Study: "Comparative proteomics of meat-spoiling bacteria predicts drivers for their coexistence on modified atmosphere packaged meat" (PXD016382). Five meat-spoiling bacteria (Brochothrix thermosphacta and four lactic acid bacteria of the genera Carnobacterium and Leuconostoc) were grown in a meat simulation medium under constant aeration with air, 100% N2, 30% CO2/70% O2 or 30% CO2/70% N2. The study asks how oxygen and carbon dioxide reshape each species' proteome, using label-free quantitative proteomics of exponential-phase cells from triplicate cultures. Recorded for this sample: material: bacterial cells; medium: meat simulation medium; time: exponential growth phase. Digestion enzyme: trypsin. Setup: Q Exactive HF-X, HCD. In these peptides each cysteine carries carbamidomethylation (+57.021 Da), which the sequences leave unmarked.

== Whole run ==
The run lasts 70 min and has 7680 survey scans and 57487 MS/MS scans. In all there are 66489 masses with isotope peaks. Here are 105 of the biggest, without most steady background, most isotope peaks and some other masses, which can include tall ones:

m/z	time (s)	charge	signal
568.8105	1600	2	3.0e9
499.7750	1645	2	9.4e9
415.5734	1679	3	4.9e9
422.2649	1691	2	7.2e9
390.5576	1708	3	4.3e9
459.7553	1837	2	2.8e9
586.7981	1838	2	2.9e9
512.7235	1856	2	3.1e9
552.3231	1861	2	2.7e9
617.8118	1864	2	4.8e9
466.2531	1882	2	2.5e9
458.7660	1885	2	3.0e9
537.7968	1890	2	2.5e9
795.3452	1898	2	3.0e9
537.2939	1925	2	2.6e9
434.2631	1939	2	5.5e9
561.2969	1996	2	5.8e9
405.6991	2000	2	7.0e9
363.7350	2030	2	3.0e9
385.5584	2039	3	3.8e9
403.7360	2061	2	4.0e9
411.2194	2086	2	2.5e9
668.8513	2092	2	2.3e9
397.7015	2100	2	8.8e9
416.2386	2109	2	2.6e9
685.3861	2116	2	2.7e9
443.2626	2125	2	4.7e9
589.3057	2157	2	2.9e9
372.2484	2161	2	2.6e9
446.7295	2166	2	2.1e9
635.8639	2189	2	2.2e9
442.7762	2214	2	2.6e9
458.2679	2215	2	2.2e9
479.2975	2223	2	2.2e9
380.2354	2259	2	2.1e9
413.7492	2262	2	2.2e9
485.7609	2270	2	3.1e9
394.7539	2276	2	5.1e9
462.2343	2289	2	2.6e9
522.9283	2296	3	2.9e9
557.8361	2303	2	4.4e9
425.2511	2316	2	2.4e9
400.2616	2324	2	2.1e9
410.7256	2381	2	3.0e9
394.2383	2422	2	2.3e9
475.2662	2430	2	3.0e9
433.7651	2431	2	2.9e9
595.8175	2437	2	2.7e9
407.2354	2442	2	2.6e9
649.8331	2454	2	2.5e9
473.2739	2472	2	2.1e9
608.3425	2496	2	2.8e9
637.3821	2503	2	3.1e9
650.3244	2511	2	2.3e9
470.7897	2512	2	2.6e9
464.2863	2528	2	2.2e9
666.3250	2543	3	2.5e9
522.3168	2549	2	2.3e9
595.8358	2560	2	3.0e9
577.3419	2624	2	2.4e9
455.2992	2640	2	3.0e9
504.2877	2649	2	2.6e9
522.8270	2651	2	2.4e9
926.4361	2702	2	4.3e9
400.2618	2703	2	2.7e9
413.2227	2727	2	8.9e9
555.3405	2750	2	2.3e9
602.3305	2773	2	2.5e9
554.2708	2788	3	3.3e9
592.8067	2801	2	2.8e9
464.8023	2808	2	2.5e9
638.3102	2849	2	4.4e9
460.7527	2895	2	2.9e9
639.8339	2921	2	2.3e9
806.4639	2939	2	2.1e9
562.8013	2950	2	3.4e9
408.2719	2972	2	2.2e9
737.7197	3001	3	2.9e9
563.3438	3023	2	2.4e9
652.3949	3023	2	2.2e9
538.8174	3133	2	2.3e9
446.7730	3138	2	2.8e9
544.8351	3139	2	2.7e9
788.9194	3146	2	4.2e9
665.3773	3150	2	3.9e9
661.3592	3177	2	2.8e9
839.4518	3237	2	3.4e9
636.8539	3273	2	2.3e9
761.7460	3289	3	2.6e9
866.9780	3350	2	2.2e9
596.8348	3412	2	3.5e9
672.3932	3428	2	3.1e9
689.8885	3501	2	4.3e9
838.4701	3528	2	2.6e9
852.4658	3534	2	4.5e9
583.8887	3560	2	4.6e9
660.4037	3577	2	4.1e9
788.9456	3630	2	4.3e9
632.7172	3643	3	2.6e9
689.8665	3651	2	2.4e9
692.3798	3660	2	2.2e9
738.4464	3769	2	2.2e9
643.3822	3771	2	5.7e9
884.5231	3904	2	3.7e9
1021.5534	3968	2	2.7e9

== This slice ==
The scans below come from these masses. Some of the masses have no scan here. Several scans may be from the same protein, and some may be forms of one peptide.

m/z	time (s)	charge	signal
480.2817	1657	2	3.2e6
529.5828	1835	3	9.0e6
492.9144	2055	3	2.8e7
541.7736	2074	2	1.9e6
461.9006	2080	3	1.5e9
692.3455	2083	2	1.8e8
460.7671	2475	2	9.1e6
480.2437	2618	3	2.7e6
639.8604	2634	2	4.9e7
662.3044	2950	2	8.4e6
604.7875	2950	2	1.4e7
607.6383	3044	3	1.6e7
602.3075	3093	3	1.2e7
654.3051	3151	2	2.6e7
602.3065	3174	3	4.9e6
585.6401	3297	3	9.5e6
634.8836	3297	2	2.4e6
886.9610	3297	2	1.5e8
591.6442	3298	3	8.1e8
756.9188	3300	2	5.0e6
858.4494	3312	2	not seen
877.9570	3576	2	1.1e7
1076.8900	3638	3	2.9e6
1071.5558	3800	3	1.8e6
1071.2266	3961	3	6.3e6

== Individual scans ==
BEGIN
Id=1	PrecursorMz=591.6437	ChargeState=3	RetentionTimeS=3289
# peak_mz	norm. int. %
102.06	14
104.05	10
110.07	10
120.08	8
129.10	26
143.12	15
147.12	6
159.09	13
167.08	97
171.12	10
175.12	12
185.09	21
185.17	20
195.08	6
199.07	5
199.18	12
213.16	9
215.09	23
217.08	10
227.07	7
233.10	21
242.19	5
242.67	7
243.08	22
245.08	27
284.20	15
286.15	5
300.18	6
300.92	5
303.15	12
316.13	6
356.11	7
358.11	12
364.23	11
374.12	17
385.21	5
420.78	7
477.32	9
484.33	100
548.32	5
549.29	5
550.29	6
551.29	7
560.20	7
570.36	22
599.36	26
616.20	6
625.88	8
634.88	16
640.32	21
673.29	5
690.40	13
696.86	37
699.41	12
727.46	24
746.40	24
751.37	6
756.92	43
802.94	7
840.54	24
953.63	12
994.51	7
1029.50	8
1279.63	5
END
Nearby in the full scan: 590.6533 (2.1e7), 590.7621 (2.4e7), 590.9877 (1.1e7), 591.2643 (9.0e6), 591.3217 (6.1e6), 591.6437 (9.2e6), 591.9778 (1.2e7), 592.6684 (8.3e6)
Match: EMDEEWLLKDPIVR
Reliability: confident
Alternative assignments: none close
Assigned peaks: 102.06 = a1+; 104.05 = immonium M; 159.09 = immonium W; 175.12 = y1+; 185.17 = int(IV-CO); 213.16 = int(IV); 217.08 = int(DE-CO); 227.07 = int(DE-H2O); 233.10 = a2+; 242.19 = int(LK); 242.67 = y4++; 243.08 = b2-H2O+; 245.08 = int(DE); 300.18 = int(WL); 316.13 = int(EW); 356.11 = int(DEE-H2O); 358.11 = b3-H2O+; 364.23 = y6++; 374.12 = int(DEE); 420.78 = y7++; 477.32 = y8++; 484.33 = y4+; 560.20 = int(DEEW); 570.36 = y9++; 599.36 = y5+; 616.20 = b5-H2O+; 625.88 = y10-H2O++; 634.88 = y10++; 690.40 = y11-H2O++; 699.41 = y11++; 727.46 = y6+; 756.92 = y12++; 840.54 = y7+; 953.63 = y8+
Further peaks fit a co-eluting peptide: GLIVIGDLDKAEGFAEK (3+, m/z 592.33): 147.12 = y1+; 171.12 = b2+; 284.20 = b3+; 551.29 = y5+; 751.37 = y7+; 1279.63 = y12+

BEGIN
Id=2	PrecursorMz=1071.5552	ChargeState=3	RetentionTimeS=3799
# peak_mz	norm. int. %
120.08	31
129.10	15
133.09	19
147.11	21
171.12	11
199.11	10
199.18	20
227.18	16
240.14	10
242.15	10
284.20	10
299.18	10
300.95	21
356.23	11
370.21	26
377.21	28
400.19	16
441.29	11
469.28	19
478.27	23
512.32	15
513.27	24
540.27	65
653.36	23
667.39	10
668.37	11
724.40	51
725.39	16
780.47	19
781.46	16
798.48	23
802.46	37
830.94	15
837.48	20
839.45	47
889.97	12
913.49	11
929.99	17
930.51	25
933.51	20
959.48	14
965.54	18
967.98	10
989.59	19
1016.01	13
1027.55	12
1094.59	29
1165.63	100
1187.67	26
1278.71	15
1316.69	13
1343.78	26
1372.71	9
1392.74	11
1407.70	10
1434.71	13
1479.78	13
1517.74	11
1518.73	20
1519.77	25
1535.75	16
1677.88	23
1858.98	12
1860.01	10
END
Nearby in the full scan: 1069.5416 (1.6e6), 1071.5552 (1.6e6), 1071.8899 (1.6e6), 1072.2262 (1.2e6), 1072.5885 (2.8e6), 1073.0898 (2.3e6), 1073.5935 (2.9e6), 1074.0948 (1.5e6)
Match: QKVTDLLN[Deamidated]NMFETPTSNIAEQIAIYTEK
Reliability: leaning
Alternative assignments: QKVTDLLNN[Deamidated]MFETPTSNIAEQIAIYTEK (doubtful)
Positional isomers that this scan does not fully resolve.
Assigned peaks (best match): 120.08 = immonium F; 129.10 = y1-H2O+; 147.11 = y1+; 171.12 = int(TP-CO); 199.11 = int(TP); 199.18 = int(LL-CO); 227.18 = int(LL); 240.14 = b2-NH3+; 242.15 = int(QI); 299.18 = int(NIA); 356.23 = b3+; 377.21 = y3+; 400.19 = int(PTSN); 513.27 = int(PTSNI); 540.27 = y4+; 653.36 = y5+; 667.39 = b6-H2O+; 668.37 = b6-NH3+; 724.40 = y6+; 780.47 = b7-H2O+; 781.46 = b7-NH3+; 798.48 = b7+; 830.94 = y15-NH3++; 837.48 = y7+; 839.45 = y15++; 889.97 = y16++; 913.49 = b8+; 959.48 = b17-NH3++; 965.54 = y8+; 967.98 = b17++; 1016.01 = b18-NH3++; 1027.55 = b9+; 1094.59 = y9+; 1165.63 = y10+; 1278.71 = y11+; 1392.74 = y12+; 1434.71 = b12+; 1479.78 = y13+; 1517.74 = b13-H2O+; 1518.73 = b13-NH3+; 1535.75 = b13+; 1677.88 = y15+

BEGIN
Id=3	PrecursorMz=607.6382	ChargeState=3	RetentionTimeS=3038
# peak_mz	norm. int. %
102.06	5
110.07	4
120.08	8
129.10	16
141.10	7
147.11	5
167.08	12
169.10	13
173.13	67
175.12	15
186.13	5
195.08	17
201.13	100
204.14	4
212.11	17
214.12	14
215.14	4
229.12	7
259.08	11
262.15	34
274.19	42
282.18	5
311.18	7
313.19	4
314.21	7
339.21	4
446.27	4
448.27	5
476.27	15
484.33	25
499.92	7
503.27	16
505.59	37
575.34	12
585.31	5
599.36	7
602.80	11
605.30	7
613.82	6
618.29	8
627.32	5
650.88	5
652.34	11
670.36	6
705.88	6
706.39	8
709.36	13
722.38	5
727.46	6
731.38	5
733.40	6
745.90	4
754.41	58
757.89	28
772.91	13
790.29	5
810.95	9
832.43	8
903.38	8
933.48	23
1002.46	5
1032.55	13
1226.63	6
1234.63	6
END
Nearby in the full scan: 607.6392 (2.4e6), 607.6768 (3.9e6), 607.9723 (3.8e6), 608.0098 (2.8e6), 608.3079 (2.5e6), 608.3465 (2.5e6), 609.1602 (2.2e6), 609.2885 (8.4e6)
Match: EM[Oxidation]DEEW[Dioxidation]LLKDPIVR
Reliability: doubtful
Alternative assignments: none close
Assigned peaks: 102.06 = a1+; 175.12 = y1+; 259.08 = b2-H2O+; 274.19 = y2+; 484.33 = y4+; 599.36 = y5+; 650.88 = y10++; 727.46 = y6+; 772.91 = y12++

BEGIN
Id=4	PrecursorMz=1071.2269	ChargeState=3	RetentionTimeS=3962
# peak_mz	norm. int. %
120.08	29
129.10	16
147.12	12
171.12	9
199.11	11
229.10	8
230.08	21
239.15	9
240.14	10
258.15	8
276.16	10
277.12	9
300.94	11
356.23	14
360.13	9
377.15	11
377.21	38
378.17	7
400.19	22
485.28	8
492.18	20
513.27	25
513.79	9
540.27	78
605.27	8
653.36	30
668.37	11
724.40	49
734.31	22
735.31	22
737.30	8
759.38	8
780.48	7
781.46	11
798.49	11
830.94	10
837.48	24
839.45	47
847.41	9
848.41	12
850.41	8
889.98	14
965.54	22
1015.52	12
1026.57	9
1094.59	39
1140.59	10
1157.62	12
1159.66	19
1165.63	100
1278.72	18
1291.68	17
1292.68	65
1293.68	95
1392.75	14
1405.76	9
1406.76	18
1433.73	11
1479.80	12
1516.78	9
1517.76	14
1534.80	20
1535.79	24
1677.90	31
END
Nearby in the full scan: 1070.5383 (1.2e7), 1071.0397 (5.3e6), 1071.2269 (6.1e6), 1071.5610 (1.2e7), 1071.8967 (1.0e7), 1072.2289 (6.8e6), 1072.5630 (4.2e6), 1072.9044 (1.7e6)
Match: QKVTDLLNNMFETPTSNIAEQIAIYTEK
Reliability: confident
Alternative assignments: none close
Assigned peaks: 120.08 = immonium F; 129.10 = y1-H2O+; 147.12 = y1+; 171.12 = int(TP-CO); 199.11 = int(TP); 229.10 = int(NN); 239.15 = b2-H2O+; 240.14 = b2-NH3+; 258.15 = y2-H2O+; 276.16 = y2+; 277.12 = int(FE); 356.23 = b3+; 377.21 = y3+; 378.17 = int(FET); 400.19 = int(PTSN); 513.27 = int(PTSNI); 513.79 = b9++; 540.27 = y4+; 653.36 = y5+; 668.37 = b6-NH3+; 724.40 = y6+; 759.38 = b13-NH3++; 780.48 = b7-H2O+; 781.46 = b7-NH3+; 798.49 = b7+; 830.94 = y15-NH3++; 837.48 = y7+; 839.45 = y15++; 889.98 = y16++; 965.54 = y8+; 1015.52 = b18-NH3++; 1026.57 = b9+; 1094.59 = y9+; 1140.59 = b10-NH3+; 1157.62 = b10+; 1165.63 = y10+; 1278.72 = y11+; 1392.75 = y12+; 1433.73 = b12+; 1479.80 = y13+; 1516.78 = b13-H2O+; 1517.76 = b13-NH3+; 1677.90 = y15+

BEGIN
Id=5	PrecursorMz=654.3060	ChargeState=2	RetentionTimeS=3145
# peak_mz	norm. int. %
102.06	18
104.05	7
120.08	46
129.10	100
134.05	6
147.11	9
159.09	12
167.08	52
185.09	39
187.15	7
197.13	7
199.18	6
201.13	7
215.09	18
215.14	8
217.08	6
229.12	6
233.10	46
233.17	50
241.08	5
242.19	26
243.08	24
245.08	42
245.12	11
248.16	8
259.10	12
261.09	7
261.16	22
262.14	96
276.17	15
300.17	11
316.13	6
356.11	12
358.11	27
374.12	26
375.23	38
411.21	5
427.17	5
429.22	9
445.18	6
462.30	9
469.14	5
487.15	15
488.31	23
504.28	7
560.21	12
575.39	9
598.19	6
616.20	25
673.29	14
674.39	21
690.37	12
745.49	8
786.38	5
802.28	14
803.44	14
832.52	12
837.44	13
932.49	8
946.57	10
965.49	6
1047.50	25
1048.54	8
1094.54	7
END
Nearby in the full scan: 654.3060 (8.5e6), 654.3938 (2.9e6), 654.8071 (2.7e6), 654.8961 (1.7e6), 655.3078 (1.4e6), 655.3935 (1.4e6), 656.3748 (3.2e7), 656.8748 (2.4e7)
Compared with scan 1, this peptide measures about 465.31 Da lighter. Shifted by that mass: scan 1's y5+ to 134.05 (y1+ here), y6+ to 262.14 (y2+ here), y7+ to 375.23 (y3+ here), y8+ to 488.31 (y4+ here).
Match: EMDEEWLLKD
Reliability: confident
Alternative assignments: none close
Assigned peaks: 102.06 = a1+; 104.05 = immonium M; 134.05 = y1+; 159.09 = immonium W; 233.10 = a2+; 243.08 = b2-H2O+; 245.12 = y2-NH3+; 261.09 = b2+; 262.14 = y2+; 356.11 = int(DEE-H2O); 358.11 = b3-H2O+; 374.12 = int(DEE); 375.23 = y3+; 411.21 = int(EWL-H2O); 427.17 = int(EEW-H2O); 429.22 = int(EWL); 445.18 = int(EEW); 487.15 = b4-H2O+; 488.31 = y4+; 560.21 = int(DEEW); 616.20 = b5-H2O+; 674.39 = y5+; 802.28 = b6-H2O+; 803.44 = y6+; 932.49 = y7+; 1047.50 = y8+

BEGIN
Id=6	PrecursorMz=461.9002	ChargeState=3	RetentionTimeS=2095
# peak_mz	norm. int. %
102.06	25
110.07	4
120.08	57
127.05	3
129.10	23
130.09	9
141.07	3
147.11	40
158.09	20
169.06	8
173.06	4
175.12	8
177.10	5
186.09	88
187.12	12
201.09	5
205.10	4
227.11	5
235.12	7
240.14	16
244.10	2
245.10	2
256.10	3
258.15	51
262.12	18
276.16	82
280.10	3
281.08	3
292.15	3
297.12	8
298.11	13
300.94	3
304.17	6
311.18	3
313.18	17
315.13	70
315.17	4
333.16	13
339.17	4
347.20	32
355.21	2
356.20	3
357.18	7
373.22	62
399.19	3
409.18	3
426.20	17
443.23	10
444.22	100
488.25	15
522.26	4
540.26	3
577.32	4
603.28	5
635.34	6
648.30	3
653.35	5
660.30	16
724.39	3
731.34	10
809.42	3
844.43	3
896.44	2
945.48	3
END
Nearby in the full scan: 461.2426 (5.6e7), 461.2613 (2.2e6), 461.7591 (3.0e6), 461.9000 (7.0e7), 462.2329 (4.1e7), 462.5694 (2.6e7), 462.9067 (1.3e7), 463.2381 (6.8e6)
Match: FGPHTLAGDDPTR
Reliability: confident
Alternative assignments: none close
Assigned peaks: 110.07 = immonium H; 120.08 = immonium F; 158.09 = y1-NH3+; 175.12 = y1+; 177.10 = a2+; 187.12 = y3++; 205.10 = b2+; 244.10 = int(AGD); 292.15 = int(GPH); 355.21 = y3-H2O+; 356.20 = y3-NH3+; 357.18 = int(LAGD); 373.22 = y3+; 488.25 = y4+; 522.26 = b5-H2O+; 540.26 = b5+; 577.32 = int(PHTLAG); 635.34 = b6-H2O+; 653.35 = b6+; 660.30 = y6+; 724.39 = b7+; 731.34 = y7+; 844.43 = y8+; 896.44 = b9+; 945.48 = y9+

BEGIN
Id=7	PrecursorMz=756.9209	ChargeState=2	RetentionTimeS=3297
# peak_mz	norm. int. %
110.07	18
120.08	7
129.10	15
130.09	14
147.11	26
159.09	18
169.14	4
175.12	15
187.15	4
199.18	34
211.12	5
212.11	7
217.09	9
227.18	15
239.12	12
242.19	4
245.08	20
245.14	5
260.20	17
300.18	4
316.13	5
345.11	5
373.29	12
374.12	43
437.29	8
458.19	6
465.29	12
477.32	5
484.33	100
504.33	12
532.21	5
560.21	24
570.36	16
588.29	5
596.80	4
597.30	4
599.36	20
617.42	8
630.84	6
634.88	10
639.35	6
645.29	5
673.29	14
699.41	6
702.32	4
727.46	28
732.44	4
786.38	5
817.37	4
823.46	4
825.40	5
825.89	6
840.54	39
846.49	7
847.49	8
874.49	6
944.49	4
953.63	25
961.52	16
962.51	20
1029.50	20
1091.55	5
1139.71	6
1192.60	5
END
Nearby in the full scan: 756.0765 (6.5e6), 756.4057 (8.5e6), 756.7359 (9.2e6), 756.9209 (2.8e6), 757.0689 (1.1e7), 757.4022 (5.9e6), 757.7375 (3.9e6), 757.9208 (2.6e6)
Against scan 1, the neutral mass is about 260.08 Da lighter. The two peak together, so the shorter may have broken off the longer in the ion source. Recurring here: that scan's y5+, y6+, y7+, y8+, y8++, y9++, y10++ and y11++.
Match: DEEWLLKDPIVR
Reliability: confident
Alternative assignments: none close
Assigned peaks: 159.09 = immonium W; 175.12 = y1+; 199.18 = int(LL-CO); 217.09 = a2+; 227.18 = int(LL); 242.19 = int(LK); 245.08 = b2+; 300.18 = int(WL); 316.13 = int(EW); 374.12 = b3+; 477.32 = y8++; 484.33 = y4+; 532.21 = a4+; 560.21 = b4+; 570.36 = y9++; 599.36 = y5+; 634.88 = y10++; 673.29 = b5+; 699.41 = y11++; 727.46 = y6+; 786.38 = b6+; 840.54 = y7+; 953.63 = y8+; 1029.50 = b8+; 1139.71 = y9+

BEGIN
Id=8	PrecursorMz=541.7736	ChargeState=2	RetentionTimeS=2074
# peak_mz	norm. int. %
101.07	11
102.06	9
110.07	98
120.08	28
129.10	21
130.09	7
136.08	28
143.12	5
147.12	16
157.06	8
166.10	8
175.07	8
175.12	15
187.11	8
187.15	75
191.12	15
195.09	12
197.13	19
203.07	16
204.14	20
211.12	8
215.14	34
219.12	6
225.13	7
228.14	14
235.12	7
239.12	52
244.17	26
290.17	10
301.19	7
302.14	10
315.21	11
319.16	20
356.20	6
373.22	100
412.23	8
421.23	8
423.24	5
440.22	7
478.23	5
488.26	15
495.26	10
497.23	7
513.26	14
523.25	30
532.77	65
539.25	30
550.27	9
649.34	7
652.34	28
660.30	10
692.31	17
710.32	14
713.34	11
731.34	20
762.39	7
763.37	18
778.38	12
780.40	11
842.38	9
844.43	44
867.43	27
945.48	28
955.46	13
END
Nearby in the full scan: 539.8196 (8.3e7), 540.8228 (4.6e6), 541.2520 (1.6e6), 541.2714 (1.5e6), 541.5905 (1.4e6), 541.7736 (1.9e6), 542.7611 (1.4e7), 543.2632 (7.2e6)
Compared with scan 6, this peptide measures about 301.15 Da lighter. The peaks in common include scan 6's y1+, y3+, y4+, y6+, y7+, y8+ and y9+. Moved by the same mass: that scan's b5+ to 239.12 (b2+ here), b7+ to 423.24 (b4+ here).
Match: HTLAGDDPTR
Reliability: confident
Alternative assignments: none close
Assigned peaks: 110.07 = immonium H; 175.12 = y1+; 211.12 = a2+; 239.12 = b2+; 356.20 = y3-NH3+; 373.22 = y3+; 423.24 = b4+; 488.26 = y4+; 532.77 = p-H2O++; 660.30 = y6+; 692.31 = b7-H2O+; 710.32 = b7+; 713.34 = y7-H2O+; 731.34 = y7+; 844.43 = y8+; 945.48 = y9+

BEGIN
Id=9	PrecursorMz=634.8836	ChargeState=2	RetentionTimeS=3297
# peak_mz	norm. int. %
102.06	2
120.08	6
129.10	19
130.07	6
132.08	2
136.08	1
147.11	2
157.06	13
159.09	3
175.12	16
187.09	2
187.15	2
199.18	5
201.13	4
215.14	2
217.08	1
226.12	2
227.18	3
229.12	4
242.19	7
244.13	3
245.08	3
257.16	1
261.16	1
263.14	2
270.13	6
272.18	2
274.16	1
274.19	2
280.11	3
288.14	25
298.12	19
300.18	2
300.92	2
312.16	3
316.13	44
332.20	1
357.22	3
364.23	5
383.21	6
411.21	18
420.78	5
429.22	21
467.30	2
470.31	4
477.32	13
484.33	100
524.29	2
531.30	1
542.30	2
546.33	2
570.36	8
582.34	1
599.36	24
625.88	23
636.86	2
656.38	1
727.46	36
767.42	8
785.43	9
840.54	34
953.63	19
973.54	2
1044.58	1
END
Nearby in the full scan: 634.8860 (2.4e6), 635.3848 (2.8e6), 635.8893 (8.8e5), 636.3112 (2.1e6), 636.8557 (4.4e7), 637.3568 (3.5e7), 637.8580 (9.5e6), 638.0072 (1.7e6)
Relative to scan 7, this peptide measures about 244.07 Da lighter. Shared peaks include scan 7's y1+, y4+, y5+, y6+, y7+, y8+, y8++ and y9++. Shifted by that mass: scan 7's b4+ to 316.13 (b2+ here), b5+ to 429.22 (b3+ here), b6+ to 542.30 (b4+ here), b8+ to 785.43 (b6+ here).
Match: EWLLKDPIVR
Reliability: confident
Alternative assignments: none close
Assigned peaks: 102.06 = a1+; 159.09 = immonium W; 175.12 = y1+; 199.18 = int(LL-CO); 227.18 = int(LL); 242.19 = int(LK); 244.13 = int(KD); 257.16 = y2-NH3+; 272.18 = int(WL-CO); 274.19 = y2+; 288.14 = a2+; 298.12 = b2-H2O+; 300.18 = int(WL); 316.13 = b2+; 357.22 = int(LKD); 364.23 = y6++; 411.21 = b3-H2O+; 420.78 = y7++; 429.22 = b3+; 467.30 = y4-NH3+; 470.31 = int(LLKD); 477.32 = y8++; 484.33 = y4+; 524.29 = b4-H2O+; 542.30 = b4+; 570.36 = y9++; 582.34 = y5-NH3+; 599.36 = y5+; 625.88 = p-H2O++; 727.46 = y6+; 767.42 = b6-H2O+; 785.43 = b6+; 840.54 = y7+; 953.63 = y8+

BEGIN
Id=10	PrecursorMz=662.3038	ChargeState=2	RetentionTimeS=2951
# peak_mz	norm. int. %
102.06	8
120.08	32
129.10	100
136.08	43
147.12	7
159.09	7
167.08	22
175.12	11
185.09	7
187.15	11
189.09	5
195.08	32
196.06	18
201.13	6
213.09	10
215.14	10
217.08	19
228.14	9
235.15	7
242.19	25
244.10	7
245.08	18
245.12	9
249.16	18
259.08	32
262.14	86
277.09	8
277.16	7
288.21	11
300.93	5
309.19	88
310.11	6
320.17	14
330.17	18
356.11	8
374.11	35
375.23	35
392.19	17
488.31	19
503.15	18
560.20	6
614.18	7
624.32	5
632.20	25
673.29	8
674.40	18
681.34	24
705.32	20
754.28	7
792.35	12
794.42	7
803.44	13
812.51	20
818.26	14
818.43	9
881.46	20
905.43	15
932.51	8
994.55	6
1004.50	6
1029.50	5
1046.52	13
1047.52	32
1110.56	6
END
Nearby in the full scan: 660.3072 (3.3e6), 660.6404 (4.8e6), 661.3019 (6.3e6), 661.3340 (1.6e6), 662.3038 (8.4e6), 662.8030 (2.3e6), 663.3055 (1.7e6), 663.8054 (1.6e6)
Relative to scan 5, the neutral mass is about 16.00 Da heavier. Shared peaks include that scan's y2+, y3+, y4+, y5+, y6+ and y8+. Shifted by that mass: that scan's b2+ to 277.09.
Match: EM[Oxidation]DEEWLLKD
Reliability: confident
Alternative assignments: none close
Assigned peaks: 102.06 = a1+; 159.09 = immonium W; 213.09 = b2-CH4SO+; 245.12 = y2-NH3+; 259.08 = b2-H2O+; 262.14 = y2+; 277.09 = b2+; 374.11 = b3-H2O+; 375.23 = y3+; 488.31 = y4+; 503.15 = b4-H2O+; 632.20 = b5-H2O+; 674.40 = y5+; 803.44 = y6+; 1029.50 = y8-H2O+; 1047.52 = y8+

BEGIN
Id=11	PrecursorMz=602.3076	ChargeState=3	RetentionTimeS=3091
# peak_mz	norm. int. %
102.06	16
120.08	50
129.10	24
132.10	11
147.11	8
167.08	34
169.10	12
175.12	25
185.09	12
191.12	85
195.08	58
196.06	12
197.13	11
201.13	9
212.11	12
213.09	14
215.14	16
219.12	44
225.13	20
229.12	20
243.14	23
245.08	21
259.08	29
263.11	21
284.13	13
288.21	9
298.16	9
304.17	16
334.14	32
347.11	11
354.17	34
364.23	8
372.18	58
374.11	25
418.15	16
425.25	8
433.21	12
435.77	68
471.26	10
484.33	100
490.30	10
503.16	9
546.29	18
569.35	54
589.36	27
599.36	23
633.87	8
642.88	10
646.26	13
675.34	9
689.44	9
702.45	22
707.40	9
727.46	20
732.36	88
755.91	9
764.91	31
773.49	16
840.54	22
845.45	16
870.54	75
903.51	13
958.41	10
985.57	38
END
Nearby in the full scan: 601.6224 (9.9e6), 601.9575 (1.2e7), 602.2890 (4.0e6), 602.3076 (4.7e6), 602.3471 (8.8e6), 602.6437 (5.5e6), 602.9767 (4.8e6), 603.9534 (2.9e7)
Compared with scan 1, this peptide measures about 31.99 Da heavier. Shared peaks include that scan's y1+, y4+, y5+, y6+, y6++ and y7+.
Match: EM[Oxidation]DEEW[Oxidation]LLKDPIVR
Reliability: leaning
Alternative assignments: none close
Assigned peaks: 102.06 = a1+; 175.12 = y1+; 213.09 = b2-CH4SO+; 259.08 = b2-H2O+; 364.23 = y6++; 374.11 = b3-H2O+; 425.25 = int(DPIV); 484.33 = y4+; 503.16 = b4-H2O+; 569.35 = y9-H2O++; 599.36 = y5+; 633.87 = y10-H2O++; 642.88 = y10++; 707.40 = y11++; 727.46 = y6+; 755.91 = y12-H2O++; 764.91 = y12++; 840.54 = y7+

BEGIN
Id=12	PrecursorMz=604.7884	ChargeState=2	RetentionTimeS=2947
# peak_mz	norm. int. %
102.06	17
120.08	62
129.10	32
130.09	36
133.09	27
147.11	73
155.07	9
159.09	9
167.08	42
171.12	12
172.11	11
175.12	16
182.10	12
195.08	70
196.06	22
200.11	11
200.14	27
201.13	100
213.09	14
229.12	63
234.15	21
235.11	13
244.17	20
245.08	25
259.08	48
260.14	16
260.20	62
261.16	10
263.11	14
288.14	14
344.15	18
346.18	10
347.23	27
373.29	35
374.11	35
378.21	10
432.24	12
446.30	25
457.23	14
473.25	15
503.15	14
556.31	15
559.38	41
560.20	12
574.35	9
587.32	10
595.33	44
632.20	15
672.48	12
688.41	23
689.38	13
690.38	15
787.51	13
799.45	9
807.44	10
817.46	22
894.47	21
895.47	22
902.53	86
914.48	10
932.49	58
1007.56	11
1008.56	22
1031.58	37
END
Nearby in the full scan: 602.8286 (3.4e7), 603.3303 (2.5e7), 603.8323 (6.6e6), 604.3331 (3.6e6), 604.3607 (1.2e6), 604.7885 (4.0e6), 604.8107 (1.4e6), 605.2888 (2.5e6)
Compared with scan 10, this peptide measures about 115.03 Da lighter. Shifted by that mass: scan 10's y2+ to 147.11 (y1+ here), y3+ to 260.20 (y2+ here), y4+ to 373.29 (y3+ here), y6+ to 688.41 (y5+ here), y8+ to 932.49 (y7+ here).
Match: EM[Oxidation]DEEWLLK
Reliability: confident
Alternative assignments: none close
Assigned peaks: 102.06 = a1+; 129.10 = y1-H2O+; 130.09 = y1-NH3+; 147.11 = y1+; 159.09 = immonium W; 213.09 = b2-CH4SO+; 259.08 = b2-H2O+; 260.20 = y2+; 373.29 = y3+; 374.11 = b3-H2O+; 503.15 = b4-H2O+; 560.20 = int(DEEW); 632.20 = b5-H2O+; 688.41 = y5+; 799.45 = y6-H2O+; 817.46 = y6+; 914.48 = y7-H2O+; 932.49 = y7+

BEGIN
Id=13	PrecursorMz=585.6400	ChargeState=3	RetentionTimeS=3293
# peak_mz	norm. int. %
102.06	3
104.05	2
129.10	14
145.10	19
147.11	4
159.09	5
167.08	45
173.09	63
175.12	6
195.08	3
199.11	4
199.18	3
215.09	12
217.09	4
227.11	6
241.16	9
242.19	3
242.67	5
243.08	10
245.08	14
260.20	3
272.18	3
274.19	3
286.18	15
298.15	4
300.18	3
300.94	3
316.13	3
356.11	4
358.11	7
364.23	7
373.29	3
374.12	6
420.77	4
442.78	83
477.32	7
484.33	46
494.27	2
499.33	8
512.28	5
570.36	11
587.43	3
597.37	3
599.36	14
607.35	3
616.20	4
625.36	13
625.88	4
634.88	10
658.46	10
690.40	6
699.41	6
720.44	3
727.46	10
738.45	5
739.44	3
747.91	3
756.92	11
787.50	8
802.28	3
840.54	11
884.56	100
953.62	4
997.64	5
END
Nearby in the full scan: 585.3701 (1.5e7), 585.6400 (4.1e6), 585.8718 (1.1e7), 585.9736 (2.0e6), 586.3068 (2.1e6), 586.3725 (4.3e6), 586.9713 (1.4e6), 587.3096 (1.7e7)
Against scan 1, the neutral mass is about 18.01 Da lighter. Recurring here: that scan's y7+, y7++, y8+, y8++, y9++, y10++, y11++ and y12++.
Match: [Glu->pyro-Glu]-EMDEEWLLKDPIVR
Reliability: leaning
Alternative assignments: none close
Assigned peaks: 102.06 = immonium E; 104.05 = immonium M; 159.09 = immonium W; 175.12 = y1+; 215.09 = a2+; 242.67 = y4++; 243.08 = b2+; 274.19 = y2+; 356.11 = int(DEE-H2O); 358.11 = b3+; 364.23 = y6++; 374.12 = int(DEE); 420.77 = y7++; 477.32 = y8++; 484.33 = y4+; 570.36 = y9++; 599.36 = y5+; 616.20 = b5+; 625.88 = y10-H2O++; 634.88 = y10++; 690.40 = y11-H2O++; 699.41 = y11++; 727.46 = y6+; 747.91 = y12-H2O++; 756.92 = y12++; 802.28 = b6+; 840.54 = y7+; 953.62 = y8+

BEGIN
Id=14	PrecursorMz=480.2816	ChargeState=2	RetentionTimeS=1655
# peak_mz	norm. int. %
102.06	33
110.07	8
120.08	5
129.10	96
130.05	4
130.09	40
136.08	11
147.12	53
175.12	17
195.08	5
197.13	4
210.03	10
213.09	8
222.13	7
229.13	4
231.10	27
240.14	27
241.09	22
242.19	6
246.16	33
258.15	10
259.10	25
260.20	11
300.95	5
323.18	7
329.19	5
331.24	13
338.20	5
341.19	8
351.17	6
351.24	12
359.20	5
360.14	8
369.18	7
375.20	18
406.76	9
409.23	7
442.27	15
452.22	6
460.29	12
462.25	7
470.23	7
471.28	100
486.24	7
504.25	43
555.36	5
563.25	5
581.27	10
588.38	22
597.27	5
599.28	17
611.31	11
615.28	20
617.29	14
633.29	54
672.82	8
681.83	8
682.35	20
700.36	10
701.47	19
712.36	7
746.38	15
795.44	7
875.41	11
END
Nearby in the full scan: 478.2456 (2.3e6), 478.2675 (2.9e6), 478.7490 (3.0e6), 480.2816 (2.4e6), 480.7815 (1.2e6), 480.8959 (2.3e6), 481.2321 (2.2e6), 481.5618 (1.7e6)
Match: EEIKEAIK
Reliability: confident
Alternative assignments: none close
Assigned peaks: 102.06 = a1+; 129.10 = y1-H2O+; 130.09 = y1-NH3+; 147.12 = y1+; 222.13 = y4-NH3++; 231.10 = a2+; 240.14 = int(KE-H2O); 241.09 = b2-H2O+; 242.19 = y2-H2O+; 258.15 = int(KE); 259.10 = b2+; 260.20 = y2+; 329.19 = int(KEA); 331.24 = y3+; 351.24 = y6++; 406.76 = y7-H2O++; 442.27 = y4-H2O+; 460.29 = y4+; 471.28 = p-H2O++; 588.38 = y5+; 611.31 = b5-H2O+; 682.35 = b6-H2O+; 700.36 = b6+; 701.47 = y6+; 795.44 = b7-H2O+

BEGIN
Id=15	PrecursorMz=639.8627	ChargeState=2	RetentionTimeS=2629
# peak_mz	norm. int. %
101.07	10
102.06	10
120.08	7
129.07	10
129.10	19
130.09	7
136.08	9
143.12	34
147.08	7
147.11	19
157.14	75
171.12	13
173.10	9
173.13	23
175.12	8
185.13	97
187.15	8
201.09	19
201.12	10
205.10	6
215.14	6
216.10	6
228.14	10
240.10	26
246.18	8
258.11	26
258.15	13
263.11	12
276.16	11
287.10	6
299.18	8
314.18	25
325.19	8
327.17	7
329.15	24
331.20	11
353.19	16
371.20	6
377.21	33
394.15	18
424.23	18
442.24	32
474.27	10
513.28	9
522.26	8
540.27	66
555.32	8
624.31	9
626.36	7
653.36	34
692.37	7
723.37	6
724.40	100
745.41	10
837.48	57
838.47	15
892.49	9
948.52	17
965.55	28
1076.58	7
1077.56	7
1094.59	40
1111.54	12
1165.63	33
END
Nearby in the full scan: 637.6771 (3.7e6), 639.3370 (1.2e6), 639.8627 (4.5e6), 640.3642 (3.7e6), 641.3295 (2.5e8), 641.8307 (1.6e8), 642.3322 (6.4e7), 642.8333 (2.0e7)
Compared with scan 4, this peptide measures about 1932.95 Da lighter. Shared peaks include scan 4's y3+, y4+, y5+, y6+, y7+, y8+, y9+ and y10+.
Match: IAEQIAIYTEK
Reliability: confident
Alternative assignments: none close
Assigned peaks: 101.07 = immonium Q; 102.06 = immonium E; 129.10 = y1-H2O+; 130.09 = y1-NH3+; 136.08 = immonium Y; 147.11 = y1+; 157.14 = a2+; 173.10 = int(AE-CO); 185.13 = b2+; 201.09 = int(AE); 240.10 = int(EQ-H2O); 258.11 = int(EQ); 258.15 = y2-H2O+; 276.16 = y2+; 314.18 = b3+; 329.15 = int(AEQ); 353.19 = int(EQI-H2O); 371.20 = int(EQI); 377.21 = y3+; 424.23 = b4-H2O+; 442.24 = b4+; 474.27 = y8-H2O++; 522.26 = y4-H2O+; 540.27 = y4+; 555.32 = b5+; 626.36 = b6+; 653.36 = y5+; 724.40 = y6+; 837.48 = y7+; 948.52 = y8-NH3+; 965.55 = y8+; 1076.58 = y9-H2O+; 1077.56 = y9-NH3+; 1094.59 = y9+; 1165.63 = y10+

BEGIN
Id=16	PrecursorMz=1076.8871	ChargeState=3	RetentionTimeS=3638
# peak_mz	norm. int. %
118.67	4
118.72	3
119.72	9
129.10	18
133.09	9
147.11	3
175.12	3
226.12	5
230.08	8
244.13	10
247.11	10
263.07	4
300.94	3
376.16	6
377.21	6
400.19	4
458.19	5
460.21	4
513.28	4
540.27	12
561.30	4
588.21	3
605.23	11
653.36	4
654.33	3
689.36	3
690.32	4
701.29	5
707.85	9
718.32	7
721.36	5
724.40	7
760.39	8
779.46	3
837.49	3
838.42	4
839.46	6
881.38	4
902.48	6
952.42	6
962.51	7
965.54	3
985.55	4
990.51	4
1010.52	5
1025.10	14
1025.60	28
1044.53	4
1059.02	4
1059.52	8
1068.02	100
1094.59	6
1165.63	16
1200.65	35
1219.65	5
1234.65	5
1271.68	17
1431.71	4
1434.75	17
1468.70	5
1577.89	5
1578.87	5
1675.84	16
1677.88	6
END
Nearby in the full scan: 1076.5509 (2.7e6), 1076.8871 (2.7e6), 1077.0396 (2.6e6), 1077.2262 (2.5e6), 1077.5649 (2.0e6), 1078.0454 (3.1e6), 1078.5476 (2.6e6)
Match: QKVTDLLNN[Deamidated]M[Oxidation]FETPTSNIAEQIAIYTEK
Reliability: doubtful
Alternative assignments: QKVTDLLN[Deamidated]NM[Oxidation]FETPTSNIAEQIAIYTEK (doubtful); QKVTDLLNNM[Oxidation]FETPTSNIAEQIAIYTEK at M+1 (doubtful)
The extra dalton could be deamidation or an isotope peak.
Assigned peaks (best match): 129.10 = y1-H2O+; 147.11 = y1+; 377.21 = y3+; 400.19 = int(PTSN); 513.28 = int(PTSNI); 540.27 = y4+; 653.36 = y5+; 724.40 = y6+; 837.49 = y7+; 839.46 = y15++; 965.54 = y8+; 1010.52 = b9-NH3+; 1059.02 = b19-H2O++; 1059.52 = b19-NH3++; 1068.02 = b19++; 1094.59 = y9+; 1165.63 = y10+; 1677.88 = y15+

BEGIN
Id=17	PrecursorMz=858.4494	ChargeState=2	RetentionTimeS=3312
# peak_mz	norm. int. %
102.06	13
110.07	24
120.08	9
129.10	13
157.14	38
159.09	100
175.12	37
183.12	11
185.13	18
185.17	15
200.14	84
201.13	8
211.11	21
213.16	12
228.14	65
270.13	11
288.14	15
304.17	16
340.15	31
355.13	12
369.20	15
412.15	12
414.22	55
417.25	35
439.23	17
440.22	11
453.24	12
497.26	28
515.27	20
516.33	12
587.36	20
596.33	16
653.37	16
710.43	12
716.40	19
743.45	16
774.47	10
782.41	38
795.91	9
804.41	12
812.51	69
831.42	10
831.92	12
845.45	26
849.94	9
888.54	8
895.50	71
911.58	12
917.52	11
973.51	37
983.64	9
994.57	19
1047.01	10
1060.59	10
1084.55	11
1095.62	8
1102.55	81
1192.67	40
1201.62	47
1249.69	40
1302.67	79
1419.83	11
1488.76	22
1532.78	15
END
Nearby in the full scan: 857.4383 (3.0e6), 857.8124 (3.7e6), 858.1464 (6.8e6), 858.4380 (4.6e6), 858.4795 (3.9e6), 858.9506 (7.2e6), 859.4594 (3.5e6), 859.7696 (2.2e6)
Match: NLWTVEQEEAVIER
Reliability: confident
Alternative assignments: none close
Assigned peaks: 102.06 = immonium E; 159.09 = immonium W; 175.12 = y1+; 183.12 = int(TV-H2O); 185.17 = int(VI-CO); 200.14 = a2+; 201.13 = int(TV); 211.11 = b2-NH3+; 213.16 = int(VI); 228.14 = b2+; 270.13 = int(WT-H2O); 288.14 = int(WT); 304.17 = y2+; 414.22 = b3+; 417.25 = y3+; 497.26 = b4-H2O+; 515.27 = b4+; 587.36 = y5+; 596.33 = b5-H2O+; 716.40 = y6+; 845.45 = y7+; 973.51 = y8+; 1084.55 = y9-H2O+; 1102.55 = y9+; 1201.62 = y10+; 1302.67 = y11+; 1488.76 = y12+

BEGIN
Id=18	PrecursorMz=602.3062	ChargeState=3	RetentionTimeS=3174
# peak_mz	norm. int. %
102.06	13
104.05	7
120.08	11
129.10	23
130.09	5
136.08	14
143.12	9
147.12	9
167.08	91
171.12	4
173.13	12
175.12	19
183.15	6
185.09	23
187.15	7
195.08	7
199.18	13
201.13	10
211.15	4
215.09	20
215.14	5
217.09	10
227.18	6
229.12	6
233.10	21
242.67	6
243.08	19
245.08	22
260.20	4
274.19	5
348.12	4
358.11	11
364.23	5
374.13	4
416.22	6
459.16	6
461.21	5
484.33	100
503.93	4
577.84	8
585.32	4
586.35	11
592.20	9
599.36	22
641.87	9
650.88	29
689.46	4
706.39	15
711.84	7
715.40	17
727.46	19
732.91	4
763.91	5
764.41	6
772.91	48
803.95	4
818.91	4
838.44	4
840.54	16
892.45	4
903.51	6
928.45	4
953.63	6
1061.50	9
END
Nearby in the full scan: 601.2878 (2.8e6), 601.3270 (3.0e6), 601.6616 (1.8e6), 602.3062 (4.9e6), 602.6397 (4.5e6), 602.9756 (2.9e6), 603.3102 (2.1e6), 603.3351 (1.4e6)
Relative to scan 1, this peptide measures about 31.99 Da heavier. The peaks in common include that scan's y1+, y4+, y4++, y5+, y6+, y6++, y7+ and y8+. Shifted by that mass, divided by the ion's charge: scan 1's y9++ to 586.35, y10++ to 650.88, y11++ to 715.40, y12++ to 772.91.
Match: EMDEEW[Dioxidation]LLKDPIVR
Reliability: fairly confident
Alternative assignments: none close
Assigned peaks: 102.06 = a1+; 104.05 = immonium M; 175.12 = y1+; 183.15 = int(PI-CO); 199.18 = int(LL-CO); 211.15 = int(PI); 217.09 = int(DE-CO); 227.18 = int(LL); 233.10 = a2+; 242.67 = y4++; 243.08 = b2-H2O+; 245.08 = int(DE); 274.19 = y2+; 348.12 = a3+; 358.11 = b3-H2O+; 364.23 = y6++; 374.13 = int(DEE); 461.21 = int(EW[Dioxidation]L); 484.33 = y4+; 577.84 = y9-NH3++; 586.35 = y9++; 592.20 = int(DEEW[Dioxidation]); 599.36 = y5+; 641.87 = y10-H2O++; 650.88 = y10++; 706.39 = y11-H2O++; 715.40 = y11++; 727.46 = y6+; 763.91 = y12-H2O++; 764.41 = y12-H2O++ 13C; 772.91 = y12++; 838.44 = y13++; 840.54 = y7+; 953.63 = y8+

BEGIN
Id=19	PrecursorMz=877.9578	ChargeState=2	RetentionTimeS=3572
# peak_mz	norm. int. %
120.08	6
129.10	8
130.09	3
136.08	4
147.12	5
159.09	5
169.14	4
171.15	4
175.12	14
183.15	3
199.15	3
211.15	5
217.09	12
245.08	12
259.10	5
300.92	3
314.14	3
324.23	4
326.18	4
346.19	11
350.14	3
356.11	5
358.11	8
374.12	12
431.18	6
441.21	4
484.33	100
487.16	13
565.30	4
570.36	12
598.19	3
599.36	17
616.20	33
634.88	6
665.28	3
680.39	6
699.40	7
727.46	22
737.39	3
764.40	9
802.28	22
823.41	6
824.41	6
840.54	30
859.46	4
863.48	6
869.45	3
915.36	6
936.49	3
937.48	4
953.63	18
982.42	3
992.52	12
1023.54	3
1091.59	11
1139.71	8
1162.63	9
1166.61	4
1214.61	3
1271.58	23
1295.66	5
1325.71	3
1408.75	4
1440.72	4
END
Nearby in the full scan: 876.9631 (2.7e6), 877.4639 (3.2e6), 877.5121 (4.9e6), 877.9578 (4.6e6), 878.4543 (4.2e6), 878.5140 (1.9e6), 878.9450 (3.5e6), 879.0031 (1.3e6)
Against scan 1, this peptide measures about 18.01 Da lighter. The peaks in common include that scan's y4+, y5+, y6+, y7+, y8+, y9++, y10++ and y11++.
Match: [Glu->pyro-Glu]-EMDEEWLLKDPIVR
Reliability: leaning
Alternative assignments: none close
Assigned peaks: 159.09 = immonium W; 175.12 = y1+; 183.15 = int(PI-CO); 211.15 = int(PI); 217.09 = int(DE-CO); 245.08 = int(DE); 259.10 = int(EE); 326.18 = int(DPI); 356.11 = int(DEE-H2O); 358.11 = b3+; 374.12 = int(DEE); 484.33 = y4+; 487.16 = b4+; 570.36 = y9++; 598.19 = b5-H2O+; 599.36 = y5+; 616.20 = b5+; 634.88 = y10++; 699.40 = y11++; 727.46 = y6+; 802.28 = b6+; 840.54 = y7+; 953.63 = y8+; 1139.71 = y9+; 1271.58 = b10+

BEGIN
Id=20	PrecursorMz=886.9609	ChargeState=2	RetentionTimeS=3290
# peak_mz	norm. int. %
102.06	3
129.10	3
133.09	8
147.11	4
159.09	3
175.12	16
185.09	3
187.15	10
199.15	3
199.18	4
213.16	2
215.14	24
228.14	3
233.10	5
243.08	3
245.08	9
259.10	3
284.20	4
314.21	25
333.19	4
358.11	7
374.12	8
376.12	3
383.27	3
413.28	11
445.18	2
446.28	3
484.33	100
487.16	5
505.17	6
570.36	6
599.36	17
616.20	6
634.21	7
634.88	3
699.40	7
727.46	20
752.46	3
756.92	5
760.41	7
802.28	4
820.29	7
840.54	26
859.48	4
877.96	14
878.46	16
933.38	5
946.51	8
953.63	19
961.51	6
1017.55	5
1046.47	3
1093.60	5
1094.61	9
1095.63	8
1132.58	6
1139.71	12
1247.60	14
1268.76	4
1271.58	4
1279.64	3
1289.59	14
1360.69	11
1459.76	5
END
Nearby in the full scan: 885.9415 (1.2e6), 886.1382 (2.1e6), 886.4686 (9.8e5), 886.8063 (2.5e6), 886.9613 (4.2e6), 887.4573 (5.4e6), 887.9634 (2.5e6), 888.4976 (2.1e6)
Same neutral mass as scan 1, in a different charge state and at about the same time. The peaks in common include that scan's y5+, y6+, y7+, y8+, y9++, y10++, y11++ and y12++.
Match: EMDEEWLLKDPIVR
Reliability: confident
Alternative assignments: none close
Assigned peaks: 102.06 = a1+; 159.09 = immonium W; 175.12 = y1+; 213.16 = int(IV); 233.10 = a2+; 243.08 = b2-H2O+; 245.08 = int(DE); 259.10 = int(EE); 358.11 = b3-H2O+; 374.12 = int(DEE); 376.12 = b3+; 445.18 = int(EEW); 484.33 = y4+; 487.16 = b4-H2O+; 505.17 = b4+; 570.36 = y9++; 599.36 = y5+; 616.20 = b5-H2O+; 634.21 = b5+; 634.88 = y10++; 699.40 = y11++; 727.46 = y6+; 756.92 = y12++; 802.28 = b6-H2O+; 820.29 = b6+; 840.54 = y7+; 877.96 = p-H2O++; 878.46 = p-H2O++ 13C; 933.38 = b7+; 953.63 = y8+; 1046.47 = b8+; 1139.71 = y9+; 1268.76 = y10+; 1271.58 = b10-H2O+; 1289.59 = b10+
Further peaks fit a co-eluting peptide: TLVVIDDASVNAEISAR (2+, m/z 886.99): 215.14 = b2+; 314.21 = b3+; 333.19 = y3+; 413.28 = b4+; 446.28 = y4+; 760.41 = y7+; 859.48 = y8+; 946.51 = y9+; 1017.55 = y10+; 1132.58 = y11+; 1247.60 = y12+; 1360.69 = y13+; 1459.76 = y14+

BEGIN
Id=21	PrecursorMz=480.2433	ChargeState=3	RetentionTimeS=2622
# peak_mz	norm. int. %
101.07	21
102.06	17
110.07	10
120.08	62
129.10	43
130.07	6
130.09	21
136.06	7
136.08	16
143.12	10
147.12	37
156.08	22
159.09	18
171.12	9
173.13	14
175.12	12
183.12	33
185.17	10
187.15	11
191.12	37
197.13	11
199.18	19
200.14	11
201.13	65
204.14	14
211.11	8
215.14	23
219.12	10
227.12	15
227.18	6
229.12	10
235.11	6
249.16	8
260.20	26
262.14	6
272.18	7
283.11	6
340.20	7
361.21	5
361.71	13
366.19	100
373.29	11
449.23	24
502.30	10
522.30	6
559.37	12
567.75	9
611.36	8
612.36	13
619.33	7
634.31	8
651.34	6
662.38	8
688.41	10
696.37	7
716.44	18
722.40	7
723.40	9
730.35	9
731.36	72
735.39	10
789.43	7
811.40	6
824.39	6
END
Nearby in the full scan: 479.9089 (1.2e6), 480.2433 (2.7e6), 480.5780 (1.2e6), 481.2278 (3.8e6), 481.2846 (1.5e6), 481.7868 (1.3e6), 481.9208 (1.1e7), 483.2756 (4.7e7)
Match: TKEM[Oxidation]DEEWLLK at M+1
Reliability: fairly confident
Alternative assignments: none close
Assigned peaks: 102.06 = immonium E; 129.10 = y1-H2O+; 130.09 = y1-NH3+; 147.12 = y1+; 159.09 = immonium W; 187.15 = y3++; 260.20 = y2+; 373.29 = y3+; 559.37 = y4+; 688.41 = y5+

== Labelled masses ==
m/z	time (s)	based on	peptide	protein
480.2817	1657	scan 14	EEIKEAIK	pdhA
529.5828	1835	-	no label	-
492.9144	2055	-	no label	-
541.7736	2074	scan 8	HTLAGDDPTR	pdhA
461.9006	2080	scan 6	FGPHTLAGDDPTR	pdhA
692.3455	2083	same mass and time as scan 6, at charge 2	FGPHTLAGDDPTR	pdhA
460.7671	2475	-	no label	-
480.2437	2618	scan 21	TKEM[Oxidation]DEEWLLK at M+1	pdhA
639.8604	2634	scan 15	IAEQIAIYTEK	pdhA
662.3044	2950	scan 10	EM[Oxidation]DEEWLLKD	pdhA
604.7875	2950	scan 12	EM[Oxidation]DEEWLLK	pdhA
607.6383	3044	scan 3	EM[Oxidation]DEEW[Dioxidation]LLKDPIVR (only a guess)	pdhA, if the peptide is right
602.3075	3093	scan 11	EM[Oxidation]DEEW[Oxidation]LLKDPIVR (uncertain)	pdhA, if the peptide is right
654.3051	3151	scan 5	EMDEEWLLKD	pdhA
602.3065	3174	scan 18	EMDEEW[Dioxidation]LLKDPIVR	pdhA
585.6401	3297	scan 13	[Glu->pyro-Glu]-EMDEEWLLKDPIVR (uncertain)	pdhA, if the peptide is right
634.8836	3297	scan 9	EWLLKDPIVR	pdhA
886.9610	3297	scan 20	EMDEEWLLKDPIVR	pdhA
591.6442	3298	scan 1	EMDEEWLLKDPIVR	pdhA
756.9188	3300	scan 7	DEEWLLKDPIVR	pdhA
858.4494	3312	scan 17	NLWTVEQEEAVIER	pdhA
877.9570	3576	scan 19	[Glu->pyro-Glu]-EMDEEWLLKDPIVR (uncertain)	pdhA, if the peptide is right
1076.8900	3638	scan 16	QKVTDLLNN[Deamidated]M[Oxidation]FETPTSNIAEQIAIYTEK (uncertain)	pdhA
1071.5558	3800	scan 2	QKVTDLLN[Deamidated]NMFETPTSNIAEQIAIYTEK (site uncertain)	pdhA
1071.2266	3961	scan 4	QKVTDLLNNMFETPTSNIAEQIAIYTEK	pdhA

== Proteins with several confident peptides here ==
- Scans 1, 2, 4, 5, 6, 7, 8, 9, 10, 12, 14, 15, 16, 17, 18, 20 and 21: 12 peptides of Pyruvate dehydrogenase E1 component subunit alpha (pdhA, A0A1D2LH44). These scans cover residues 271-283, 286-301, 310-323, 326-333 and 341-368 of its 371 residues. Scans 3, 11, 13 and 19 may belong here too.